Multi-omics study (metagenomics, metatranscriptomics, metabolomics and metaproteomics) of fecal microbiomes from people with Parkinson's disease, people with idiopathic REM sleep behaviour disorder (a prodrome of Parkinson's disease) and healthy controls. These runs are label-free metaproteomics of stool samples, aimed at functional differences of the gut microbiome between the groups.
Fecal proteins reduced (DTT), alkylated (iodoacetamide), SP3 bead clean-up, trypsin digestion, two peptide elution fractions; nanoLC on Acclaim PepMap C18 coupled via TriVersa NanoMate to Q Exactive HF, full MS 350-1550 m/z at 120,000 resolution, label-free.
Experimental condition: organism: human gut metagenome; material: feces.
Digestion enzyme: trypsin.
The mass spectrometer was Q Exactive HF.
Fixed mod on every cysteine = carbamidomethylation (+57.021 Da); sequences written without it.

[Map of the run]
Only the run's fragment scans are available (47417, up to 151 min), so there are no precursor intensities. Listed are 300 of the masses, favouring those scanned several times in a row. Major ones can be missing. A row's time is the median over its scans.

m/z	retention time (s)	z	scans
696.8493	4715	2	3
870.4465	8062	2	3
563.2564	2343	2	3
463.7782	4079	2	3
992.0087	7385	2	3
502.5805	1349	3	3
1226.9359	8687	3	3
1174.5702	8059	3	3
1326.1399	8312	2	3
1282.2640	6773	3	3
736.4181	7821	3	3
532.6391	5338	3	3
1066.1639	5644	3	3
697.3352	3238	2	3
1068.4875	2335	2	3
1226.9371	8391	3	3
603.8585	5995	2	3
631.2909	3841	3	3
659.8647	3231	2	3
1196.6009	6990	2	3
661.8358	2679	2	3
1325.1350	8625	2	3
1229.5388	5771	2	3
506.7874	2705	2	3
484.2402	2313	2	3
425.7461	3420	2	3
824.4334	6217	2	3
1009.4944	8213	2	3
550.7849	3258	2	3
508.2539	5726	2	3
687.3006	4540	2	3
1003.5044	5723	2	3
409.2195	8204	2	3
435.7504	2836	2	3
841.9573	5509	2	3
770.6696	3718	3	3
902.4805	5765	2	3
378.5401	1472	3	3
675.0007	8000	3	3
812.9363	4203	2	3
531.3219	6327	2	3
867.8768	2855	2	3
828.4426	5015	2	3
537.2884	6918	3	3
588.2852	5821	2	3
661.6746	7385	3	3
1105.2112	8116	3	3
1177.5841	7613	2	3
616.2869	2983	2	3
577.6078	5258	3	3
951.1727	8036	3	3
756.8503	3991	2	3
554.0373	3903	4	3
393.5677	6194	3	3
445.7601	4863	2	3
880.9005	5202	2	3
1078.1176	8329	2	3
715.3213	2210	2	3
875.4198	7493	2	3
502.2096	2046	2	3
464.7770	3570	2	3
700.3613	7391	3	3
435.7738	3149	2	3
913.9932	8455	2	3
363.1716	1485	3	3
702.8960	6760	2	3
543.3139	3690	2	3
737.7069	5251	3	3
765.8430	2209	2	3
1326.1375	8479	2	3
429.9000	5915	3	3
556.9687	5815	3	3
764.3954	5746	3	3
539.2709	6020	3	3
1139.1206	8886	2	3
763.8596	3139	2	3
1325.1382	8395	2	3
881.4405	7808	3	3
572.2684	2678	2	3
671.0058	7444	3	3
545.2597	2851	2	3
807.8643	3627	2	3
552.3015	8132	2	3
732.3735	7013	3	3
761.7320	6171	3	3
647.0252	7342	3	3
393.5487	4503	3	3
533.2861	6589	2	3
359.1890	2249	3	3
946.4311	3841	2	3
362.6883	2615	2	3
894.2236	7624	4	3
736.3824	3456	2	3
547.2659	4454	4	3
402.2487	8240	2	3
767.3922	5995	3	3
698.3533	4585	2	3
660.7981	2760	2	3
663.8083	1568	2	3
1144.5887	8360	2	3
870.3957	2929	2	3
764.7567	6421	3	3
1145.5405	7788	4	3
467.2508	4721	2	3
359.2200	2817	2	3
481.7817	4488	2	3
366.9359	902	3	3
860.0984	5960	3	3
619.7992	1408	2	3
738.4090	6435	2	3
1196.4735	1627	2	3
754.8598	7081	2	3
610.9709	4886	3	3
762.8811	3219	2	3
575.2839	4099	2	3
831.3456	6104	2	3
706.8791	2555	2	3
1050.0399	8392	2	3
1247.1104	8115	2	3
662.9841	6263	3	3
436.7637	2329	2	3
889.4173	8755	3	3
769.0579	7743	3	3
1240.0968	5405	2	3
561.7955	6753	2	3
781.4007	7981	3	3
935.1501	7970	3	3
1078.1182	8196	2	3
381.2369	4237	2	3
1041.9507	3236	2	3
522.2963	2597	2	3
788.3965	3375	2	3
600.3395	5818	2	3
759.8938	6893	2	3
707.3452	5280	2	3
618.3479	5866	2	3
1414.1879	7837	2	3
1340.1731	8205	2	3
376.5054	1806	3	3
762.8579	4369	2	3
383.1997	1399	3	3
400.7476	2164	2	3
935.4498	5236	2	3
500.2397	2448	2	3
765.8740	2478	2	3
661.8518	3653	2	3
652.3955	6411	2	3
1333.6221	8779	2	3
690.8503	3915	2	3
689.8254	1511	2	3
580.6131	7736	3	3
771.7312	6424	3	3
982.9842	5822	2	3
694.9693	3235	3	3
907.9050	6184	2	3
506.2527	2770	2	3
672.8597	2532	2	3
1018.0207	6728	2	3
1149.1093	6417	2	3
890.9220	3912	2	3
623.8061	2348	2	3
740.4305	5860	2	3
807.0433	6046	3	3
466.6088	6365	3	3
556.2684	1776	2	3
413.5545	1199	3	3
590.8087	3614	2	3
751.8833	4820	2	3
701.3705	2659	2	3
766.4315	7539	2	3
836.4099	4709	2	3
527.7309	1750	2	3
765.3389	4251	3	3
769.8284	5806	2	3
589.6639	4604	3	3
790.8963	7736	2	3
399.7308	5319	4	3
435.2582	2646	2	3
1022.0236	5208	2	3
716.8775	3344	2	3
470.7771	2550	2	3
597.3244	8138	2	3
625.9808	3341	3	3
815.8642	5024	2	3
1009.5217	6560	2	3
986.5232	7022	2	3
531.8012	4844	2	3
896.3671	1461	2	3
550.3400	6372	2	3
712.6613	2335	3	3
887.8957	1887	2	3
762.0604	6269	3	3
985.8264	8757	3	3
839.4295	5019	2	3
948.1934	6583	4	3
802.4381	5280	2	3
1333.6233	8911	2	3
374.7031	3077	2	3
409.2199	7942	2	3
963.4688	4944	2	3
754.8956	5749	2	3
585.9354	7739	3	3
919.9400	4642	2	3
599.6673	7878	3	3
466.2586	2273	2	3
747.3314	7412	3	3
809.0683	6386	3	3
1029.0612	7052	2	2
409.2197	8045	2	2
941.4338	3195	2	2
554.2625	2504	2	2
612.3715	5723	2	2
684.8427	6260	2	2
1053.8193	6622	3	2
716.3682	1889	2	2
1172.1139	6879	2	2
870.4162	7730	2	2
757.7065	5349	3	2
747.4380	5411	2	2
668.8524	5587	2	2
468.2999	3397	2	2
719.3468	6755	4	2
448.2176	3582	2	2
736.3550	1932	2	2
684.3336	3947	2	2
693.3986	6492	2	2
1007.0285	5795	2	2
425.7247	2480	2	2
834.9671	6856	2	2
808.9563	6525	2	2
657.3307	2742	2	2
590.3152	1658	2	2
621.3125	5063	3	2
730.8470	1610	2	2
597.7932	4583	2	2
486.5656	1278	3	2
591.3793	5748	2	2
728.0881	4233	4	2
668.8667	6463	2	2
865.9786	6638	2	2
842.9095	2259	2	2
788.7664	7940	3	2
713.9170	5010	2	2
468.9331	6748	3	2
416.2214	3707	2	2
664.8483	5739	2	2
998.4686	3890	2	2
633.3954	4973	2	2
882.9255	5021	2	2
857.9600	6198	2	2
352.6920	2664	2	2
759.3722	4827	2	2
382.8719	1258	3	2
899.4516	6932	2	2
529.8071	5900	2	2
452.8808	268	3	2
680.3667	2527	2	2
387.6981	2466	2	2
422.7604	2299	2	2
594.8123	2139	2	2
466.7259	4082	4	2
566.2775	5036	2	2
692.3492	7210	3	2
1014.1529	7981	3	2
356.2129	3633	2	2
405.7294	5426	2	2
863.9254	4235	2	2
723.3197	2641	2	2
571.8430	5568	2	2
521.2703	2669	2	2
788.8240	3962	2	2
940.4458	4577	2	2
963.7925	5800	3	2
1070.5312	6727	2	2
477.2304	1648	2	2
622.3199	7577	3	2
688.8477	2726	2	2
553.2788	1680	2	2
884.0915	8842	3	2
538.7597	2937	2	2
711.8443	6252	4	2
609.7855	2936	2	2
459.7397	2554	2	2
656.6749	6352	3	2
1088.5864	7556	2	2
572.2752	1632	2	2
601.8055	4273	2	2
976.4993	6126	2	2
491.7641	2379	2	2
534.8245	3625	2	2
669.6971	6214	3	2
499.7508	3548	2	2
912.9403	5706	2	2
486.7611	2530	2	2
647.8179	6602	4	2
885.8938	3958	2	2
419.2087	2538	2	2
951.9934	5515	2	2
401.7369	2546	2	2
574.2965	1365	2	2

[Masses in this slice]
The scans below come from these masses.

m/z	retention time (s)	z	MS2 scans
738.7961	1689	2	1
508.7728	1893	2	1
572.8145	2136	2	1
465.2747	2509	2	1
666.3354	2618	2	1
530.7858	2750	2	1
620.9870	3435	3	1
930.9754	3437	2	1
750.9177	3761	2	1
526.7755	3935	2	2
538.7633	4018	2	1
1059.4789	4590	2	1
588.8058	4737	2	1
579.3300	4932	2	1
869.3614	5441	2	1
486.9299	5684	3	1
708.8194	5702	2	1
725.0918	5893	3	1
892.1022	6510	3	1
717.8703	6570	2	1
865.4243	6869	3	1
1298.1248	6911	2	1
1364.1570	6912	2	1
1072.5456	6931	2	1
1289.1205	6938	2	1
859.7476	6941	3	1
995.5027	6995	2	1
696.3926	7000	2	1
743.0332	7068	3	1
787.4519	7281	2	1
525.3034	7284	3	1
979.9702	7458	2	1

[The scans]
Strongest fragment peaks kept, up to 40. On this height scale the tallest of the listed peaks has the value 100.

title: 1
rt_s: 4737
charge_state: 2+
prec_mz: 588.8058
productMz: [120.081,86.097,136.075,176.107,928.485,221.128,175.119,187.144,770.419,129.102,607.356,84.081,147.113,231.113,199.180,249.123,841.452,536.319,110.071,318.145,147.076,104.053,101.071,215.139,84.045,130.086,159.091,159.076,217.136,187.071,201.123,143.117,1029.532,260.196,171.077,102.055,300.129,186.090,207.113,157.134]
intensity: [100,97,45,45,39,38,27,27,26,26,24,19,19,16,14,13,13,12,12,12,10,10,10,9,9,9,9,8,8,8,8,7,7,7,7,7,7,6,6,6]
Ions assigned: y1 175.119, y4 536.319, y5 607.356, y6 770.419, y7 841.452, y8 928.485, y9 1029.532, b2 249.123, b2-H2O 231.113, b3-H2O 318.145, a2 221.128, SA internal 159.076, Imm-L/I 86.097, Imm-F 120.081, Imm-Y 136.075
ID: FTSAYATFIR (confidence 99%)

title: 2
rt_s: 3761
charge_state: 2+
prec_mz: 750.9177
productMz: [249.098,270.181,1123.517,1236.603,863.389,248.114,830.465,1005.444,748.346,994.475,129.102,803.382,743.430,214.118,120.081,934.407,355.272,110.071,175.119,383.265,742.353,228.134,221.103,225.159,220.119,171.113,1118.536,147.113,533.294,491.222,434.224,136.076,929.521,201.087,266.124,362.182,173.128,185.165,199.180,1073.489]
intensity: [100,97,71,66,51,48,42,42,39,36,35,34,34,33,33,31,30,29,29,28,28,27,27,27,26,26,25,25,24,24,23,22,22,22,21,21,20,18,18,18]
Ions assigned: y1 147.113, y8 748.346, y10 934.407, y11 1005.444, y12 1118.536, b2 171.113, b3 270.181, b4 383.265, y1-H2O 129.102, a4 355.272
ID: IGVIIAAN(+0.98)GATDDAAK (confidence 55%)

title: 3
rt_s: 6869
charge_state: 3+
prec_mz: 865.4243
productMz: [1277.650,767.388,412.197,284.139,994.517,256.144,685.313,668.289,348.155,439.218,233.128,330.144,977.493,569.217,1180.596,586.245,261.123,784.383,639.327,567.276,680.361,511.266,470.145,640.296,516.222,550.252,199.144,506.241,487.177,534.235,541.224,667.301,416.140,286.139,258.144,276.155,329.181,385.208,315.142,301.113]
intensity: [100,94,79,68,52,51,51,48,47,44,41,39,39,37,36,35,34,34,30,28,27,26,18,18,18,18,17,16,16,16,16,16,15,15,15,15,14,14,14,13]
Ions assigned: y2 276.155, y3 439.218, y4 567.276, y4^2 284.139, y5 680.361, y6 767.388, y8 994.517, y9 1180.596, y10 1277.650, y10^2 639.327, b2 199.144, b7 685.313, b8 784.383, y2-H2O 258.144, y4-NH3 550.252, y8-NH3 977.493, b7-H2O 667.301, b7-NH3 668.289, PY-CO internal 233.128, PY internal 261.123, DAV internal 286.139, NGE internal 301.113, WQ internal 315.142, SLQ internal 329.181, PYS-H2O internal 330.144, PYS internal 348.155, PWQ internal 412.197, NGED internal 416.140, PWQV internal 511.266, PYSW internal 534.235
ID: VVNGEDAVPYSWPWQVSLQYEK (confidence 99%)

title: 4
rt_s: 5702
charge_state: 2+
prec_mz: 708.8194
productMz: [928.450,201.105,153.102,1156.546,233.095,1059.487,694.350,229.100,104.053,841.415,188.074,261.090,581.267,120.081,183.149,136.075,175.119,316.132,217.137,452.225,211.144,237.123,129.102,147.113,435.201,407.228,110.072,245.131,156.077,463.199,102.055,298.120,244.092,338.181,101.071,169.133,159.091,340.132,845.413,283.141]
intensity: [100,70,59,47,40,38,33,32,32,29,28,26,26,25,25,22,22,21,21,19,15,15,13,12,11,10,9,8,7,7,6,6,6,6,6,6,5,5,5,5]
Ions assigned: y1 175.119, y2 338.181, y3 452.225, y4 581.267, y5 694.350, y6 841.415, y7 928.450, y8 1059.487, y9 1156.546, b2 261.090, y3-NH3 435.201, b3-H2O 340.132, a2 233.095, PM-CO internal 201.105, PM internal 229.100, EN internal 244.092, PMS-H2O internal 298.120, PMS internal 316.132, PMSF internal 463.199, Imm-E 102.055, Imm-M 104.053, Imm-F 120.081, Imm-Y 136.075
ID: MEPMSFIENYR (confidence 99%)

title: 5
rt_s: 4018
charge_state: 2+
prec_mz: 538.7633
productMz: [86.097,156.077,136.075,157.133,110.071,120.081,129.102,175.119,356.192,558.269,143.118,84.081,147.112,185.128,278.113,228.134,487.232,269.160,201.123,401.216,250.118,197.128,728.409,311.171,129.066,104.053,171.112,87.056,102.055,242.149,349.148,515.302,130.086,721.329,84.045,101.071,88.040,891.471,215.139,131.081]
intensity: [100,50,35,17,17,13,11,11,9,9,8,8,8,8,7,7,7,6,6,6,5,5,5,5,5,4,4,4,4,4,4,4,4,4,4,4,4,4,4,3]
Ions assigned: y1 156.077, y2 269.160, y4 487.232, y5 558.269, b2 129.066, b3 242.149, b4 356.192, b7 721.329, a2 101.071, GL-CO internal 143.118, GL internal 171.112, SL internal 201.123, LN internal 228.134, NY-CO internal 250.118, NY internal 278.113, NYA internal 349.148, Imm-L/I 86.097, Imm-N 87.056, Imm-M 104.053, Imm-H 110.071, Imm-Y 136.075
ID: AGLNYAMSLH (confidence 99%)

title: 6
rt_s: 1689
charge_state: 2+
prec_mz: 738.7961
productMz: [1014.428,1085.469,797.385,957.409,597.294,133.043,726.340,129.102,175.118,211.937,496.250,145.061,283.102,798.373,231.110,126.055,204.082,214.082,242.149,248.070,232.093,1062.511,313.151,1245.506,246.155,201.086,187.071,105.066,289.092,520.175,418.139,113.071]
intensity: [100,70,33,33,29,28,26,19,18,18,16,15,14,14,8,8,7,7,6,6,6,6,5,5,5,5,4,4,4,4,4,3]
Ions assigned: y1 175.118, y2 246.155, y4 496.250, y5 597.294, y6 726.340, y7 797.385, y8 957.409, y9 1014.428, y10 1085.469, y11 1245.506, b2 145.061, b3 232.093, b6 520.175, b3-H2O 214.082, AE internal 201.086, SC internal 248.070, GCAE internal 418.139, Imm-C(cam) 133.043
ID: SGSCAGCAETSYAR (confidence 99%)

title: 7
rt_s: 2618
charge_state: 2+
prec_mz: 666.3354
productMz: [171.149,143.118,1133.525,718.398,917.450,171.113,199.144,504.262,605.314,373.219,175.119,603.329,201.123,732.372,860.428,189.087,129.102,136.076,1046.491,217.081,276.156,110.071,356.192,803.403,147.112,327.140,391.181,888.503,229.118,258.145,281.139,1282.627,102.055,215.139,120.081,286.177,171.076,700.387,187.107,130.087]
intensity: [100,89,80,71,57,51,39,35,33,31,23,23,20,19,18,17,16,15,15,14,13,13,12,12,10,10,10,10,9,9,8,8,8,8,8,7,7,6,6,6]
Ions assigned: y1 175.119, y3 373.219, y4 504.262, y5 603.329, y6 732.372, y7 803.403, y8 860.428, y9 917.450, y10 1046.491, y11 1133.525, b2 199.144, b3 286.177, y3-NH3 356.192, a2 171.149, VS internal 187.107, SE-CO internal 189.087, EV-CO internal 201.123, SE internal 217.081, EV internal 229.118, Imm-E 102.055
ID: VVSEGGAEVMPTR (confidence 99%)

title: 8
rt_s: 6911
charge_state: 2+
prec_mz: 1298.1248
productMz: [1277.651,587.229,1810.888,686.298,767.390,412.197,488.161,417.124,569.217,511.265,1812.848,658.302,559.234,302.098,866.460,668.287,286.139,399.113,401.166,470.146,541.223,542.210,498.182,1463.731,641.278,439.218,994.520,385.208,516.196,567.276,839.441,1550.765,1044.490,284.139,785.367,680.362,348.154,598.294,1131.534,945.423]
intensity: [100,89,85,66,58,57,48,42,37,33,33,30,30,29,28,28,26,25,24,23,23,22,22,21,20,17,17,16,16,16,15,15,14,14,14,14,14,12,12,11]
Relative to scan 3, the neutral mass is about 0.98 Da heavier. The peaks in common include scan 3's y3, y4, y5, y6, y8 and y10. Shifted by that mass: that scan's b7 to 686.298, b8 to 785.367.
Ions assigned: y3 439.218, y4 567.276, y5 680.362, y6 767.390, y7 866.460, y8 994.520, y10 1277.651, y11 1463.731, y12 1550.765, y14 1810.888, b7 686.298, b8 785.367, b7-H2O 668.287, a7 658.302, DAV internal 286.139, N(+0.98)GE internal 302.098, PYS internal 348.154, VN(+0.98)GE internal 401.166, PWQ internal 412.197, N(+0.98)GED internal 417.124, PWQV internal 511.265, PWQVS internal 598.294
ID: VVN(+0.98)GEDAVPYSWPWQVSLQYEK (confidence 85%)

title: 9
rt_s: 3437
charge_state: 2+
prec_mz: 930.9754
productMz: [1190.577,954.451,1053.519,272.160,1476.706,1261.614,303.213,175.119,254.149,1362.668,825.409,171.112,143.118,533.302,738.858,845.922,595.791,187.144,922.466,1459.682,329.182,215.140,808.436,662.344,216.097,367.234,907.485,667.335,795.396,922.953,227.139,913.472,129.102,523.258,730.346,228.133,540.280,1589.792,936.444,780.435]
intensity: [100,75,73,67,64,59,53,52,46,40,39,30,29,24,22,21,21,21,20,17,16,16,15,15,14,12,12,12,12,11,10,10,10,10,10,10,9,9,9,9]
Ions assigned: y1 175.119, y2 303.213, y4 533.302, y5 662.344, y6 825.409, y7 954.451, y11 1362.668, y12 1476.706, y12^2 738.858, y13 1589.792, y13^2 795.396, y14^2 845.922, b2 171.112, b3 272.160, y7-H2O 936.444, y12-NH3 1459.682, y12-NH3^2 730.346, b3-H2O 254.149, b4-H2O 367.234, a2 143.118, prec-NH3^2 922.466, IT-CO internal 187.144, IT internal 215.140, IN internal 228.133, TIN internal 329.182
ID: GITINSAHIEYETEKR (confidence 99%)

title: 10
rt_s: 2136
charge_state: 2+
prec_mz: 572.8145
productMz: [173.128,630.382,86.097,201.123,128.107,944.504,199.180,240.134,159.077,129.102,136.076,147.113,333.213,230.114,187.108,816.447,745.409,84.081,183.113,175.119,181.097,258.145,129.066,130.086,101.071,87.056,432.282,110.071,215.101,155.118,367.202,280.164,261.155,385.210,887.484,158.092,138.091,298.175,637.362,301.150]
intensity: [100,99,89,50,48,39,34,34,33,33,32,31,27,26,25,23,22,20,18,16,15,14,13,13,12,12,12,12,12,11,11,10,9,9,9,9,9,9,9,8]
Ions assigned: y1 147.113, y3 333.213, y4 432.282, y6 630.382, y7 745.409, y8 816.447, y9 887.484, y10 944.504, b2 201.123, b3 258.145, y1-H2O 129.102, y1-NH3 130.086, b2-H2O 183.113, b3-H2O 240.134, a2 173.128, GA-CO internal 101.071, GA internal 129.066, TG internal 159.077, VS internal 187.108, TGA internal 230.114, PTV-H2O internal 280.164, PTV internal 298.175, TGAA internal 301.150, PTVS internal 385.210, Imm-K-NH3 84.081
ID: VTGAADPTVSVK (confidence 99%)

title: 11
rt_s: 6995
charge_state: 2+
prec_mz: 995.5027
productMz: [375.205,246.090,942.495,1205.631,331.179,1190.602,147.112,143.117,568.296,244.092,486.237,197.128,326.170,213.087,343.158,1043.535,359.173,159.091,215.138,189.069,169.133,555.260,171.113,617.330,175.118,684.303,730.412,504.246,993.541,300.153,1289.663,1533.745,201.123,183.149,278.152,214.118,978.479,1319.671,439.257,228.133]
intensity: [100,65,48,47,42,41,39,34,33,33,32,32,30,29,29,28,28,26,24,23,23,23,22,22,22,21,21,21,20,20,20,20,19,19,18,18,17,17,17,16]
Ions assigned: y1 147.112, y2 278.152, y3 375.205, y4 504.246, y5 617.330, y6 730.412, y8 942.495, y9 1043.535, y10 1190.602, b2 189.069, b3 246.090, b4 359.173, y4-H2O 486.237, b6-NH3 555.260, b7-NH3 684.303, a4 331.179, GL-CO internal 143.117, GL internal 171.113, PD internal 213.087, VN internal 214.118, NE internal 244.092, PDI internal 326.170, VNE internal 343.158, PDIL internal 439.257, PDILE internal 568.296
ID: GMGLVNEVFTPDILEPMK (confidence 99%)

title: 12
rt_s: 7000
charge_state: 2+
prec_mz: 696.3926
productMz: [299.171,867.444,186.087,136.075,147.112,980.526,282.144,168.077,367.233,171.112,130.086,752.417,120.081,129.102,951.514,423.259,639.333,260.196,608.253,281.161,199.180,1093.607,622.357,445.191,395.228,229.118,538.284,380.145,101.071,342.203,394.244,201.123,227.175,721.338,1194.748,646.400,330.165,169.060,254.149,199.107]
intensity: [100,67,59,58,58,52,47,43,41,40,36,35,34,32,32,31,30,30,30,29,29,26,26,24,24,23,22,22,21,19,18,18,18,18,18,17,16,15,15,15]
Ions assigned: no assignments
ID: no confident match

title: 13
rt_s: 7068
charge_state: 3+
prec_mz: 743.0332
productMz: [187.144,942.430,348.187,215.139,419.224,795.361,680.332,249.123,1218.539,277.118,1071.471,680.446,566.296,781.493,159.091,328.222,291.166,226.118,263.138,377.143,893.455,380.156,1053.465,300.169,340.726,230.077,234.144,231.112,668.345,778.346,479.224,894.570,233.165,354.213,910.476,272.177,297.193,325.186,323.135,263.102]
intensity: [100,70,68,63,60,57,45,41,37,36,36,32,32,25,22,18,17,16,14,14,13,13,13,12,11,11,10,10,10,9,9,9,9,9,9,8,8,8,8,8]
Ions assigned: y2 234.144, y3 291.166, y4 348.187, y5 419.224, y6 566.296, y7 680.332, y8 795.361, y9 942.430, y10 1071.471, y11 1218.539, b2 215.139, b3 328.222, b9 910.476, y10-H2O 1053.465, b6-NH3 668.345, b9-NH3 893.455, a2 187.144, GPA internal 226.118, DN internal 230.077, FE-CO internal 249.123, FD internal 263.102, LW-CO internal 272.177, FE internal 277.118, LW internal 300.169, PAGV internal 325.186, FDN internal 377.143, Imm-W 159.091
ID: TILWNGPAGVFEFDNFAGGSK (confidence 99%)

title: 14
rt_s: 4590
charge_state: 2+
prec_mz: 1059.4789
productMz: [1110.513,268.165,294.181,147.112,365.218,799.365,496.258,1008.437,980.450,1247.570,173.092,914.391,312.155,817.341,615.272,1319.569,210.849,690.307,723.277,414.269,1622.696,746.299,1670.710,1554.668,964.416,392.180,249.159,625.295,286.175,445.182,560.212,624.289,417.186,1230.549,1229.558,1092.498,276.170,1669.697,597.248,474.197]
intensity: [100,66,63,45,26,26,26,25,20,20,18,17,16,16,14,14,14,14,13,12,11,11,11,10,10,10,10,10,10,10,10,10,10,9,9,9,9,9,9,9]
Ions assigned: y1 147.112, y2 294.181, y3 365.218, y4 496.258, y5 625.295, y7 799.365, y8 914.391, y10 1110.513, y11 1247.570, y11^2 624.289, b2 173.092, b3 286.175, b9 1008.437, b15 1622.696, y2-H2O 276.170, y10-H2O 1092.498, y11-H2O 1229.558, y11-NH3 1230.549, b3-H2O 268.165, b7-H2O 690.307, a9 980.450, PVD internal 312.155, LYD internal 392.180, GSYH internal 445.182
ID: ATLYDGSYHPVDSSEMAFK (confidence 99%)

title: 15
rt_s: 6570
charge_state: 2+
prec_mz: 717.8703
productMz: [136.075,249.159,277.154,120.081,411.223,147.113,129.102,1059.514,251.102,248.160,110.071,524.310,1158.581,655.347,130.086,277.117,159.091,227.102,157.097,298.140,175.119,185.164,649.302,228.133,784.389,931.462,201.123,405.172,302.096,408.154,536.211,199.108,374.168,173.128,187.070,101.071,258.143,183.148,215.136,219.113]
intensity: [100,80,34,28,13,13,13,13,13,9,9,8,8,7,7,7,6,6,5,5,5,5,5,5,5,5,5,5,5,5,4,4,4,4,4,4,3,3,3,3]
Ions assigned: y1 147.113, y2 248.160, y3 411.223, y4 524.310, y5 655.347, y6 784.389, y7 931.462, y9 1059.514, y10 1158.581, b2 277.154, y1-H2O 129.102, y1-NH3 130.086, a2 249.159, VG internal 157.097, AF internal 219.113, VGA internal 228.133, FE internal 277.117, Imm-F 120.081, Imm-Y 136.075
ID: YLVGAFEMLYTK (confidence 99%)

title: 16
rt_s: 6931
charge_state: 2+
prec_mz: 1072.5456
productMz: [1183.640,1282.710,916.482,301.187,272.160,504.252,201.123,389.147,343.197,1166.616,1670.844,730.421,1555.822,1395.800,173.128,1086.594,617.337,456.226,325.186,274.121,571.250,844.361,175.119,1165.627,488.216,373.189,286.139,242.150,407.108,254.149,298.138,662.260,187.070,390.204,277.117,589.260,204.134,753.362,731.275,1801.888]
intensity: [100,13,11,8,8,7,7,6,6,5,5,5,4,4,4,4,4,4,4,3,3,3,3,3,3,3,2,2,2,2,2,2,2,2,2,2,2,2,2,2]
Ions assigned: y1 175.119, y3 390.204, y5 504.252, y6 617.337, y7 730.421, y9 916.482, y11 1086.594, y12 1183.640, y13 1282.710, y14 1395.800, y15 1555.822, y16 1670.844, y17 1801.888, b2 201.123, b3 272.160, b4 343.197, b6 589.260, y12-H2O 1165.627, y12-NH3 1166.616, b3-H2O 254.149, b4-H2O 325.186, b5-H2O 456.226, b6-H2O 571.250, b8-H2O 844.361, a2 173.128, GE internal 187.070, VAA internal 242.150, CL internal 274.121, CLV internal 373.189, DCL internal 389.147, DCLV internal 488.216
ID: TVAAMDCLVPGIGEIIGGSQR (confidence 99%)

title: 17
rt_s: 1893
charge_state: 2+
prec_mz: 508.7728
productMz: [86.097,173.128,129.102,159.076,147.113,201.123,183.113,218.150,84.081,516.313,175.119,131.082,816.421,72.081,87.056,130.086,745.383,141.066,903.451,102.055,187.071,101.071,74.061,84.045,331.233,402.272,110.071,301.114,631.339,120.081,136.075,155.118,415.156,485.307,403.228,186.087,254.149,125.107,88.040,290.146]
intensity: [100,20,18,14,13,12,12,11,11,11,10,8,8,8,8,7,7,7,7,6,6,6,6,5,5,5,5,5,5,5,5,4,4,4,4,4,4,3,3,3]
Ions assigned: y1 147.113, y2 218.150, y3 331.233, y4 402.272, y5 516.313, y6 631.339, y7 745.383, y8 816.421, y9 903.451, b2 201.123, y1-H2O 129.102, y1-NH3 130.086, b2-H2O 183.113, b3-H2O 254.149, a2 173.128, SA-CO internal 131.082, SA-H2O internal 141.066, SA internal 159.076, AN internal 186.087, AND internal 301.114, ANDN internal 415.156, Imm-K-NH3 84.081, Imm-L/I 86.097, Imm-N 87.056, Imm-D 88.040
ID: LSANDNALAK (confidence 99%)

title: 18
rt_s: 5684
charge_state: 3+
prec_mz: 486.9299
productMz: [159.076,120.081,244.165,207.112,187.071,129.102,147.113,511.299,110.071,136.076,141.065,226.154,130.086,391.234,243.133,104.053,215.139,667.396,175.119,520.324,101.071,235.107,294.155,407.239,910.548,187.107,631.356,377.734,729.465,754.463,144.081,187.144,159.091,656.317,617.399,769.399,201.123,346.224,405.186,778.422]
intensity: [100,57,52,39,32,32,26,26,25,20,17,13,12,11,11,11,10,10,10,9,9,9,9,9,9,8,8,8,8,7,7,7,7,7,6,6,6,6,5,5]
Ions assigned: y1 147.113, y2 244.165, y3 391.234, y5 617.399, y6 754.463, y6^2 377.734, y8 910.548, b2 187.071, y1-H2O 129.102, y1-NH3 130.086, y2-H2O 226.154, y9-NH3^2 511.299, a2 159.076, SF-CO internal 207.112, SF internal 235.107, GVH internal 294.155, GVHI internal 407.239, Imm-Q 101.071, Imm-H 110.071, Imm-F 120.081
ID: DASFQGVHILFPK (confidence 99%)

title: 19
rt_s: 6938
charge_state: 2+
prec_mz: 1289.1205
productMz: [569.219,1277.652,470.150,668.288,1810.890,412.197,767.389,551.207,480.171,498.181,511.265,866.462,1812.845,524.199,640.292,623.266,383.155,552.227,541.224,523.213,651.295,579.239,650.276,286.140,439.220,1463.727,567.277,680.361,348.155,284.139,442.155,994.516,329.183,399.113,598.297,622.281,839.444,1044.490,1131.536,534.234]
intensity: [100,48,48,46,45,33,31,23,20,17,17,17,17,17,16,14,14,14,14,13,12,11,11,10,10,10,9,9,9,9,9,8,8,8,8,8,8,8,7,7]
Ions assigned: y3 439.220, y4 567.277, y5 680.361, y6 767.389, y7 866.462, y8 994.516, y10 1277.652, y11 1463.727, y14 1810.890, b7 668.288, b6-H2O 579.239, b7-H2O 650.276, a7 640.292, DAV internal 286.140, SLQ internal 329.183, PYS internal 348.155, VN(-17.03)GE internal 383.155, N(-17.03)GED internal 399.113, PWQ internal 412.197, PWQV internal 511.265, PYSW internal 534.234, PWQVS internal 598.297
ID: VVN(-17.03)GEDAVPYSWPWQVSLQYEK (confidence 35%)

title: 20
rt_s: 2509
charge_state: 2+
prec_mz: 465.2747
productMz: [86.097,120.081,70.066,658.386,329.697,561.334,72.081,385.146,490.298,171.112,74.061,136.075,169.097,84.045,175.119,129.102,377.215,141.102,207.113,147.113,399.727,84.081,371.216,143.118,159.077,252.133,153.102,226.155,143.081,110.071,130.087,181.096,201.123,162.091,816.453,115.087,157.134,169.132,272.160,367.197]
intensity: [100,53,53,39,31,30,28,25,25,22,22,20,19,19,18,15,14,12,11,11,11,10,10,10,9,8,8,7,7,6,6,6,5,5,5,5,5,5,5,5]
Ions assigned: y1 175.119, y3 377.215, y4 490.298, y5 561.334, y6 658.386, y6^2 329.697, y8 816.453, b2 171.112, b3 272.160, y7-H2O^2 371.216, y8-H2O^2 399.727, b2-H2O 153.102, a2 143.118, PA-CO internal 141.102, GT internal 159.077, PA internal 169.097, Imm-P 70.066, Imm-T 74.061, Imm-L/I 86.097
ID: LGTPAITTR (confidence 99%)

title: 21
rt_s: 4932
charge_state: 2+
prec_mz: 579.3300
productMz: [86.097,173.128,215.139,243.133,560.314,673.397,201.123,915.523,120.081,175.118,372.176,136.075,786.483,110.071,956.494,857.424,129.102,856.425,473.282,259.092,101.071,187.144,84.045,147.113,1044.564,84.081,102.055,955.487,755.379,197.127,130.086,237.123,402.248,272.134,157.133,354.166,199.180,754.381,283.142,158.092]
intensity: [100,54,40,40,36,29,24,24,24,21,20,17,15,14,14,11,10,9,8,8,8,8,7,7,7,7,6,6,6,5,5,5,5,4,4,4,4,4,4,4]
Ions assigned: y1 175.118, y3 402.248, y4 473.282, y5 560.314, y6 673.397, y7 786.483, y8 915.523, y9 1044.564, b2 243.133, b3 372.176, y1-NH3 158.092, y2-NH3 272.134, b3-H2O 354.166, a2 215.139, LS-CO internal 173.128, LS internal 201.123, EE internal 259.092, Imm-E-H2O 84.045, Imm-L/I 86.097, Imm-E 102.055
ID: IEELLSALNR (confidence 99%)

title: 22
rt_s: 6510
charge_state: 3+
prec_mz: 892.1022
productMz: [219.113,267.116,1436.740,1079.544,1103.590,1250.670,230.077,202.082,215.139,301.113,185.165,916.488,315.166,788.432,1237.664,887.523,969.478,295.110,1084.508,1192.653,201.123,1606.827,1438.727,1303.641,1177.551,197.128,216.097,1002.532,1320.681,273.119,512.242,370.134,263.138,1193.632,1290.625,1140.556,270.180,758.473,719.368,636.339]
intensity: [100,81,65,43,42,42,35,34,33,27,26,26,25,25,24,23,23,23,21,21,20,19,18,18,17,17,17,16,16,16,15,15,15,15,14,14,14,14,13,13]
Ions assigned: y6 758.473, y7 887.523, y8 1002.532, y9 1103.590, y10 1250.670, y11 1436.740, y13 1606.827, b2 295.110, a2 267.116, ASG internal 216.097, SGAG internal 273.119, NDA internal 301.113, VASG internal 315.166
ID: YMNDASVASGAGIWFTDEKLEQIK via the M+1 peak (confidence 90%)

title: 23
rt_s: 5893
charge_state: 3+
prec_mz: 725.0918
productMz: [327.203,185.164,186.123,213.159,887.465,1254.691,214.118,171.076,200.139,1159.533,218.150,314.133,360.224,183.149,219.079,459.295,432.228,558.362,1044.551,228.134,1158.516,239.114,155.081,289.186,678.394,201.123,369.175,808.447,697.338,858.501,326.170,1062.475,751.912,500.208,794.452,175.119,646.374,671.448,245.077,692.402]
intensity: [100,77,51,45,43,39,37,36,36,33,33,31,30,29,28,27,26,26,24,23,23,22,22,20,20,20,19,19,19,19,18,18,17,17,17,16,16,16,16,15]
Ions assigned: y2 218.150, y3 289.186, y4 360.224, y5 459.295, y6 558.362, y7 671.448, y10 1044.551, y12 1254.691, b2 213.159, b3 327.203, b6 678.394, b13^2 751.912, b14^2 808.447, y2-H2O 200.139, y2-NH3 201.123, a2 185.164, AAA internal 214.118, IN internal 228.134, HT internal 239.114, DE internal 245.077, PLD internal 326.170, PLDEEL internal 697.338
ID: VINIHTIKPLDEELVVAAAK (confidence 99%)

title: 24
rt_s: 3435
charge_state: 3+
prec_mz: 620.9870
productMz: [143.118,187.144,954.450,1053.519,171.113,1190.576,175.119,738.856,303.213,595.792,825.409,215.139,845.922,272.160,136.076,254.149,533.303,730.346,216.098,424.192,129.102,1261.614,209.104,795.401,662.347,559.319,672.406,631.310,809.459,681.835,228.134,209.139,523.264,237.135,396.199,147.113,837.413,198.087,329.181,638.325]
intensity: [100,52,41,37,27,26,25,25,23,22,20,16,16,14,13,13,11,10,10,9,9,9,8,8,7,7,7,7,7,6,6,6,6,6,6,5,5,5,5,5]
The same neutral mass as scan 9, in a different charge state and at about the same time. The peaks in common include that scan's y2, y4, y5, y6, y7, y12^2, y13^2 and y14^2.
Ions assigned: y1 175.119, y2 303.213, y4 533.303, y5 662.347, y6 825.409, y7 954.450, y10^2 638.325, y11^2 681.835, y12^2 738.856, y13^2 795.401, y14^2 845.922, b2 171.113, b3 272.160, y12-NH3^2 730.346, y14-NH3^2 837.413, b3-H2O 254.149, a2 143.118, IT-CO internal 187.144, AH internal 209.104, IT internal 215.139, IN internal 228.134, TIN internal 329.181, Imm-Y 136.076
ID: GITINSAHIEYETEKR (confidence 99%)

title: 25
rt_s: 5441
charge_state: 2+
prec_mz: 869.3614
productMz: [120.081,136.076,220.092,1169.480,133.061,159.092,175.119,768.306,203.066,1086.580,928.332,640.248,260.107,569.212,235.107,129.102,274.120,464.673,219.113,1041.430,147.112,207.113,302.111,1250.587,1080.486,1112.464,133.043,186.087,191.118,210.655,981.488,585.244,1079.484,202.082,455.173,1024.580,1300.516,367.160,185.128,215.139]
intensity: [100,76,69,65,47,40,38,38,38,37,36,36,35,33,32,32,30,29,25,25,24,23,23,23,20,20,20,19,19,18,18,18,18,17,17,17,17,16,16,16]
Ions assigned: y1 133.061, y2 220.092, y3 367.160, b4 455.173, b5 569.212, b6 640.248, b7 768.306, b8 928.332, b8^2 464.673, b9 1041.430, b10 1112.464, b11 1169.480, b11^2 585.244, b12 1300.516, y2-H2O 202.082, y2-NH3 203.066, LA internal 185.128, NA internal 186.087, AF-CO internal 191.118, FS-CO internal 207.113, AF internal 219.113, FS internal 235.107, AGM internal 260.107, CL internal 274.120, Imm-F 120.081, Imm-C(cam) 133.043
ID: DAMHNAQCLAGMAFSN (confidence 99%)

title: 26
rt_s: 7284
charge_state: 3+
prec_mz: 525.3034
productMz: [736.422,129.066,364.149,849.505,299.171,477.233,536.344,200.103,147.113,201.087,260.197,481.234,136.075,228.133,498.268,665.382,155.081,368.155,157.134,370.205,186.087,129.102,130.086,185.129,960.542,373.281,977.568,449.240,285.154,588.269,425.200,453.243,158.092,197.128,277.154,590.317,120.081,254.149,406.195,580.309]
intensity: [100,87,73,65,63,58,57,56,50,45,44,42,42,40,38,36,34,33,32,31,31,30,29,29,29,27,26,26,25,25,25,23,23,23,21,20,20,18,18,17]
Ions assigned: y1 147.113, y2 260.197, y3 373.281, y4 536.344, y5 665.382, y6 736.422, y7 849.505, y8 977.568, b2 129.066, b3 200.103, b6 498.268, y1-H2O 129.102, y1-NH3 130.086, y8-NH3 960.542, b7-NH3 580.309, AL-CO internal 157.134, NA-CO internal 158.092, AL internal 185.129, NA internal 186.087, AE internal 201.087, LN internal 228.133, YL internal 277.154, NAV internal 285.154, ALN internal 299.171, AEY internal 364.149, EYL internal 406.195, IAEY internal 477.233, Imm-Y 136.075
ID: GAALNAVQIAEYLIK (confidence 99%)

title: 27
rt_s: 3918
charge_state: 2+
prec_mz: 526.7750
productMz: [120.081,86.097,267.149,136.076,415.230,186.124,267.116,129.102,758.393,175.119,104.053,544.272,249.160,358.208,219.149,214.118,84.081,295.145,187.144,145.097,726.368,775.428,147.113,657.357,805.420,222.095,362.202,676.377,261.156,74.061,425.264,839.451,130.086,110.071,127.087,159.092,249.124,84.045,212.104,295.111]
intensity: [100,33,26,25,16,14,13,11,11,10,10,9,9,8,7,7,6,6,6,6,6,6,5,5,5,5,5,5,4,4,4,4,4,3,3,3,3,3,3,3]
Ions assigned: y1 147.113, y2 261.156, y3 358.208, y4 415.230, y5 544.272, y6 657.357, b2 295.145, y1-H2O 129.102, y1-NH3 130.086, a2 267.149, PN internal 212.104, FT internal 249.124, Imm-T 74.061, Imm-E-H2O 84.045, Imm-K-NH3 84.081, Imm-L/I 86.097, Imm-F 120.081
ID: FFTIEGPNK (confidence 99%)

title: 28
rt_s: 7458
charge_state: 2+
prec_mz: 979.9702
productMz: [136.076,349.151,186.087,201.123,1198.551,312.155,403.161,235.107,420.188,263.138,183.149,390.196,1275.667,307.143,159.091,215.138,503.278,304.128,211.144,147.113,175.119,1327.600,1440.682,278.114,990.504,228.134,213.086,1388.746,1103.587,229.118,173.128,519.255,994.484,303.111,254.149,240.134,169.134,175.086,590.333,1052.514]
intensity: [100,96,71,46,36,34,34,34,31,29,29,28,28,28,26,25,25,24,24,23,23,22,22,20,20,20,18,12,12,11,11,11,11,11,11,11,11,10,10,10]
Ions assigned: y1 147.113, y3 390.196, y4 503.278, y10 1198.551, y11 1327.600, y12 1440.682, b2 186.087, b3 349.151, b4 420.188, b5 519.255, b4-NH3 403.161, SL-CO internal 173.128, SL internal 201.123, LN internal 228.134, YA internal 235.107, NY internal 278.114, Imm-Y 136.076
ID: ANYAVLEGFMCSLLNEK (confidence 99%)

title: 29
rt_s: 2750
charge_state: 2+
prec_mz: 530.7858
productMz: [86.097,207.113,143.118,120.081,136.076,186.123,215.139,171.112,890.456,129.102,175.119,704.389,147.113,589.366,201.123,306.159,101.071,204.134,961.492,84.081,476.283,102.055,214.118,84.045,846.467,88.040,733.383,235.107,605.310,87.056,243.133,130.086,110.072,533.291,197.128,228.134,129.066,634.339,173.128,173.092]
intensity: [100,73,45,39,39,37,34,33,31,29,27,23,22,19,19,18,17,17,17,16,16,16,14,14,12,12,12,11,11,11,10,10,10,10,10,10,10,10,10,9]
Ions assigned: y1 175.119, y4 476.283, y5 589.366, y6 704.389, y8 890.456, y9 961.492, b2 171.112, b3 228.134, a2 143.118, Imm-E-H2O 84.045, Imm-L/I 86.097, Imm-D 88.040, Imm-E 102.055
ID: VAGEDLTISR (confidence 99%)

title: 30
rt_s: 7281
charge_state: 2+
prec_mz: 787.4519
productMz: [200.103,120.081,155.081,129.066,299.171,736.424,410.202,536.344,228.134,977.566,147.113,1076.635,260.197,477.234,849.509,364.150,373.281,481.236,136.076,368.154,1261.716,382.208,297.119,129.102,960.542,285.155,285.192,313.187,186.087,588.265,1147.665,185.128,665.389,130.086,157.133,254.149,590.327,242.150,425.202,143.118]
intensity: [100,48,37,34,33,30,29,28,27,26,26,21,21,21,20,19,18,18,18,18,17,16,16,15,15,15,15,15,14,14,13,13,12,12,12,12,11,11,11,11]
Same neutral mass as scan 26, at another charge and at about the same time. The peaks in common include that scan's y1, y2, y3, y4, y5, y6, y7 and y8.
Ions assigned: y1 147.113, y2 260.197, y3 373.281, y4 536.344, y5 665.389, y6 736.424, y7 849.509, y8 977.566, y9 1076.635, y10 1147.665, y11 1261.716, b2 129.066, b3 200.103, b4 313.187, y1-H2O 129.102, y1-NH3 130.086, y8-NH3 960.542, b5-NH3 410.202, b6-NH3 481.236, a4 285.192, AL-CO internal 157.133, AL internal 185.128, NA internal 186.087, LN internal 228.134, QI internal 242.150, NAV internal 285.155, ALN internal 299.171, AEY internal 364.150, IAEY internal 477.234, Imm-Y 136.076
ID: GAALNAVQIAEYLIK (confidence 99%)

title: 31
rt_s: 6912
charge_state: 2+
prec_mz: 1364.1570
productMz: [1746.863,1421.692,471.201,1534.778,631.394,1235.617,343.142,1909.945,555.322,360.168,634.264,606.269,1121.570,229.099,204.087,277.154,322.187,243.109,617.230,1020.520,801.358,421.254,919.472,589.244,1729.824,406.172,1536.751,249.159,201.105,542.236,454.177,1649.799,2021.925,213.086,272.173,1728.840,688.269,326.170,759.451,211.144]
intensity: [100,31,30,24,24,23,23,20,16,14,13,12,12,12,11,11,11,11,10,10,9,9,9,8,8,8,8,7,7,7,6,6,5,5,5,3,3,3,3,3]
Ions assigned: y2 322.187, y3 421.254, y5 631.394, y6 759.451, y7 919.472, y8 1020.520, y9 1121.570, y10 1235.617, y11 1421.692, y12 1534.778, y13 1649.799, y14 1746.863, y15 1909.945, b2 277.154, y14-H2O 1728.840, y14-NH3 1729.824, b7-NH3 801.358, a2 249.159, PM-CO internal 201.105, PI internal 211.144, PD internal 213.086, PM internal 229.099, NQ internal 243.109, PDI internal 326.170, PMN internal 343.142, NQY internal 406.172, PMNQ internal 471.201, PMNQY internal 634.264
ID: YLAPMNQYPDIWNTTCQPIVFR (confidence 99%)

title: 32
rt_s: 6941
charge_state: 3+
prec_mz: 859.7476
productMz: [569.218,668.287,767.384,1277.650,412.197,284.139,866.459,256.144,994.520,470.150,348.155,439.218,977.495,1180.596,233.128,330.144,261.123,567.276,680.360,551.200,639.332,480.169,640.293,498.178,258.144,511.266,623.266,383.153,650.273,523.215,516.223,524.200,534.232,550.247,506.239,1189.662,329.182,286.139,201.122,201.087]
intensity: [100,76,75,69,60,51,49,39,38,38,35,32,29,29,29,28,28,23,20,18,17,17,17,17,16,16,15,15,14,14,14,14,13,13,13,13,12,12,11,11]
Ions assigned: y3 439.218, y4 567.276, y4^2 284.139, y5 680.360, y7 866.459, y8 994.520, y9 1180.596, y10 1277.650, y10^2 639.332, b7 668.287, y2-H2O 258.144, y4-NH3 550.247, y8-NH3 977.495, b7-H2O 650.273, a7 640.293, SL internal 201.122, PY-CO internal 233.128, PY internal 261.123, DAV internal 286.139, SLQ internal 329.182, PYS-H2O internal 330.144, PYS internal 348.155, VN(-17.03)GE internal 383.153, PWQ internal 412.197, PWQV internal 511.266, PYSW internal 534.232
ID: VVN(-17.03)GEDAVPYSWPWQVSLQYEK (confidence 35%)

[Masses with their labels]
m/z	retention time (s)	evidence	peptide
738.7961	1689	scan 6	SGSCAGCAETSYAR
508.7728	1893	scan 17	LSANDNALAK
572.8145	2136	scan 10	VTGAADPTVSVK
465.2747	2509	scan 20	LGTPAITTR
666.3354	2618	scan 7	VVSEGGAEVMPTR
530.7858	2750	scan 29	VAGEDLTISR
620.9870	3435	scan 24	GITINSAHIEYETEKR
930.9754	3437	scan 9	GITINSAHIEYETEKR
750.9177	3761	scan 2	IGVIIAAN(+0.98)GATDDAAK (uncertain)
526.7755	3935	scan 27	FFTIEGPNK
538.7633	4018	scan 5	AGLNYAMSLH
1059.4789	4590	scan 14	ATLYDGSYHPVDSSEMAFK
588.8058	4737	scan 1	FTSAYATFIR
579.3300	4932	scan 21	IEELLSALNR
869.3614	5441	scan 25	DAMHNAQCLAGMAFSN
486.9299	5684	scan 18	DASFQGVHILFPK
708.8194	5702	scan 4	MEPMSFIENYR
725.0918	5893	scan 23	VINIHTIKPLDEELVVAAAK
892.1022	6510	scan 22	YMNDASVASGAGIWFTDEKLEQIK via the M+1 peak
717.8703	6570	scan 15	YLVGAFEMLYTK
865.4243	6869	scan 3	VVNGEDAVPYSWPWQVSLQYEK
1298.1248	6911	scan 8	VVN(+0.98)GEDAVPYSWPWQVSLQYEK
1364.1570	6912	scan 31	YLAPMNQYPDIWNTTCQPIVFR
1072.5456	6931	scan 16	TVAAMDCLVPGIGEIIGGSQR
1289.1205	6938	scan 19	VVN(-17.03)GEDAVPYSWPWQVSLQYEK (only a guess)
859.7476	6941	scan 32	VVN(-17.03)GEDAVPYSWPWQVSLQYEK (only a guess)
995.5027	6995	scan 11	GMGLVNEVFTPDILEPMK
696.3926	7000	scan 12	unknown
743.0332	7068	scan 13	TILWNGPAGVFEFDNFAGGSK
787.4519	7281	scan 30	GAALNAVQIAEYLIK
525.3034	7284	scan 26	GAALNAVQIAEYLIK
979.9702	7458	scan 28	ANYAVLEGFMCSLLNEK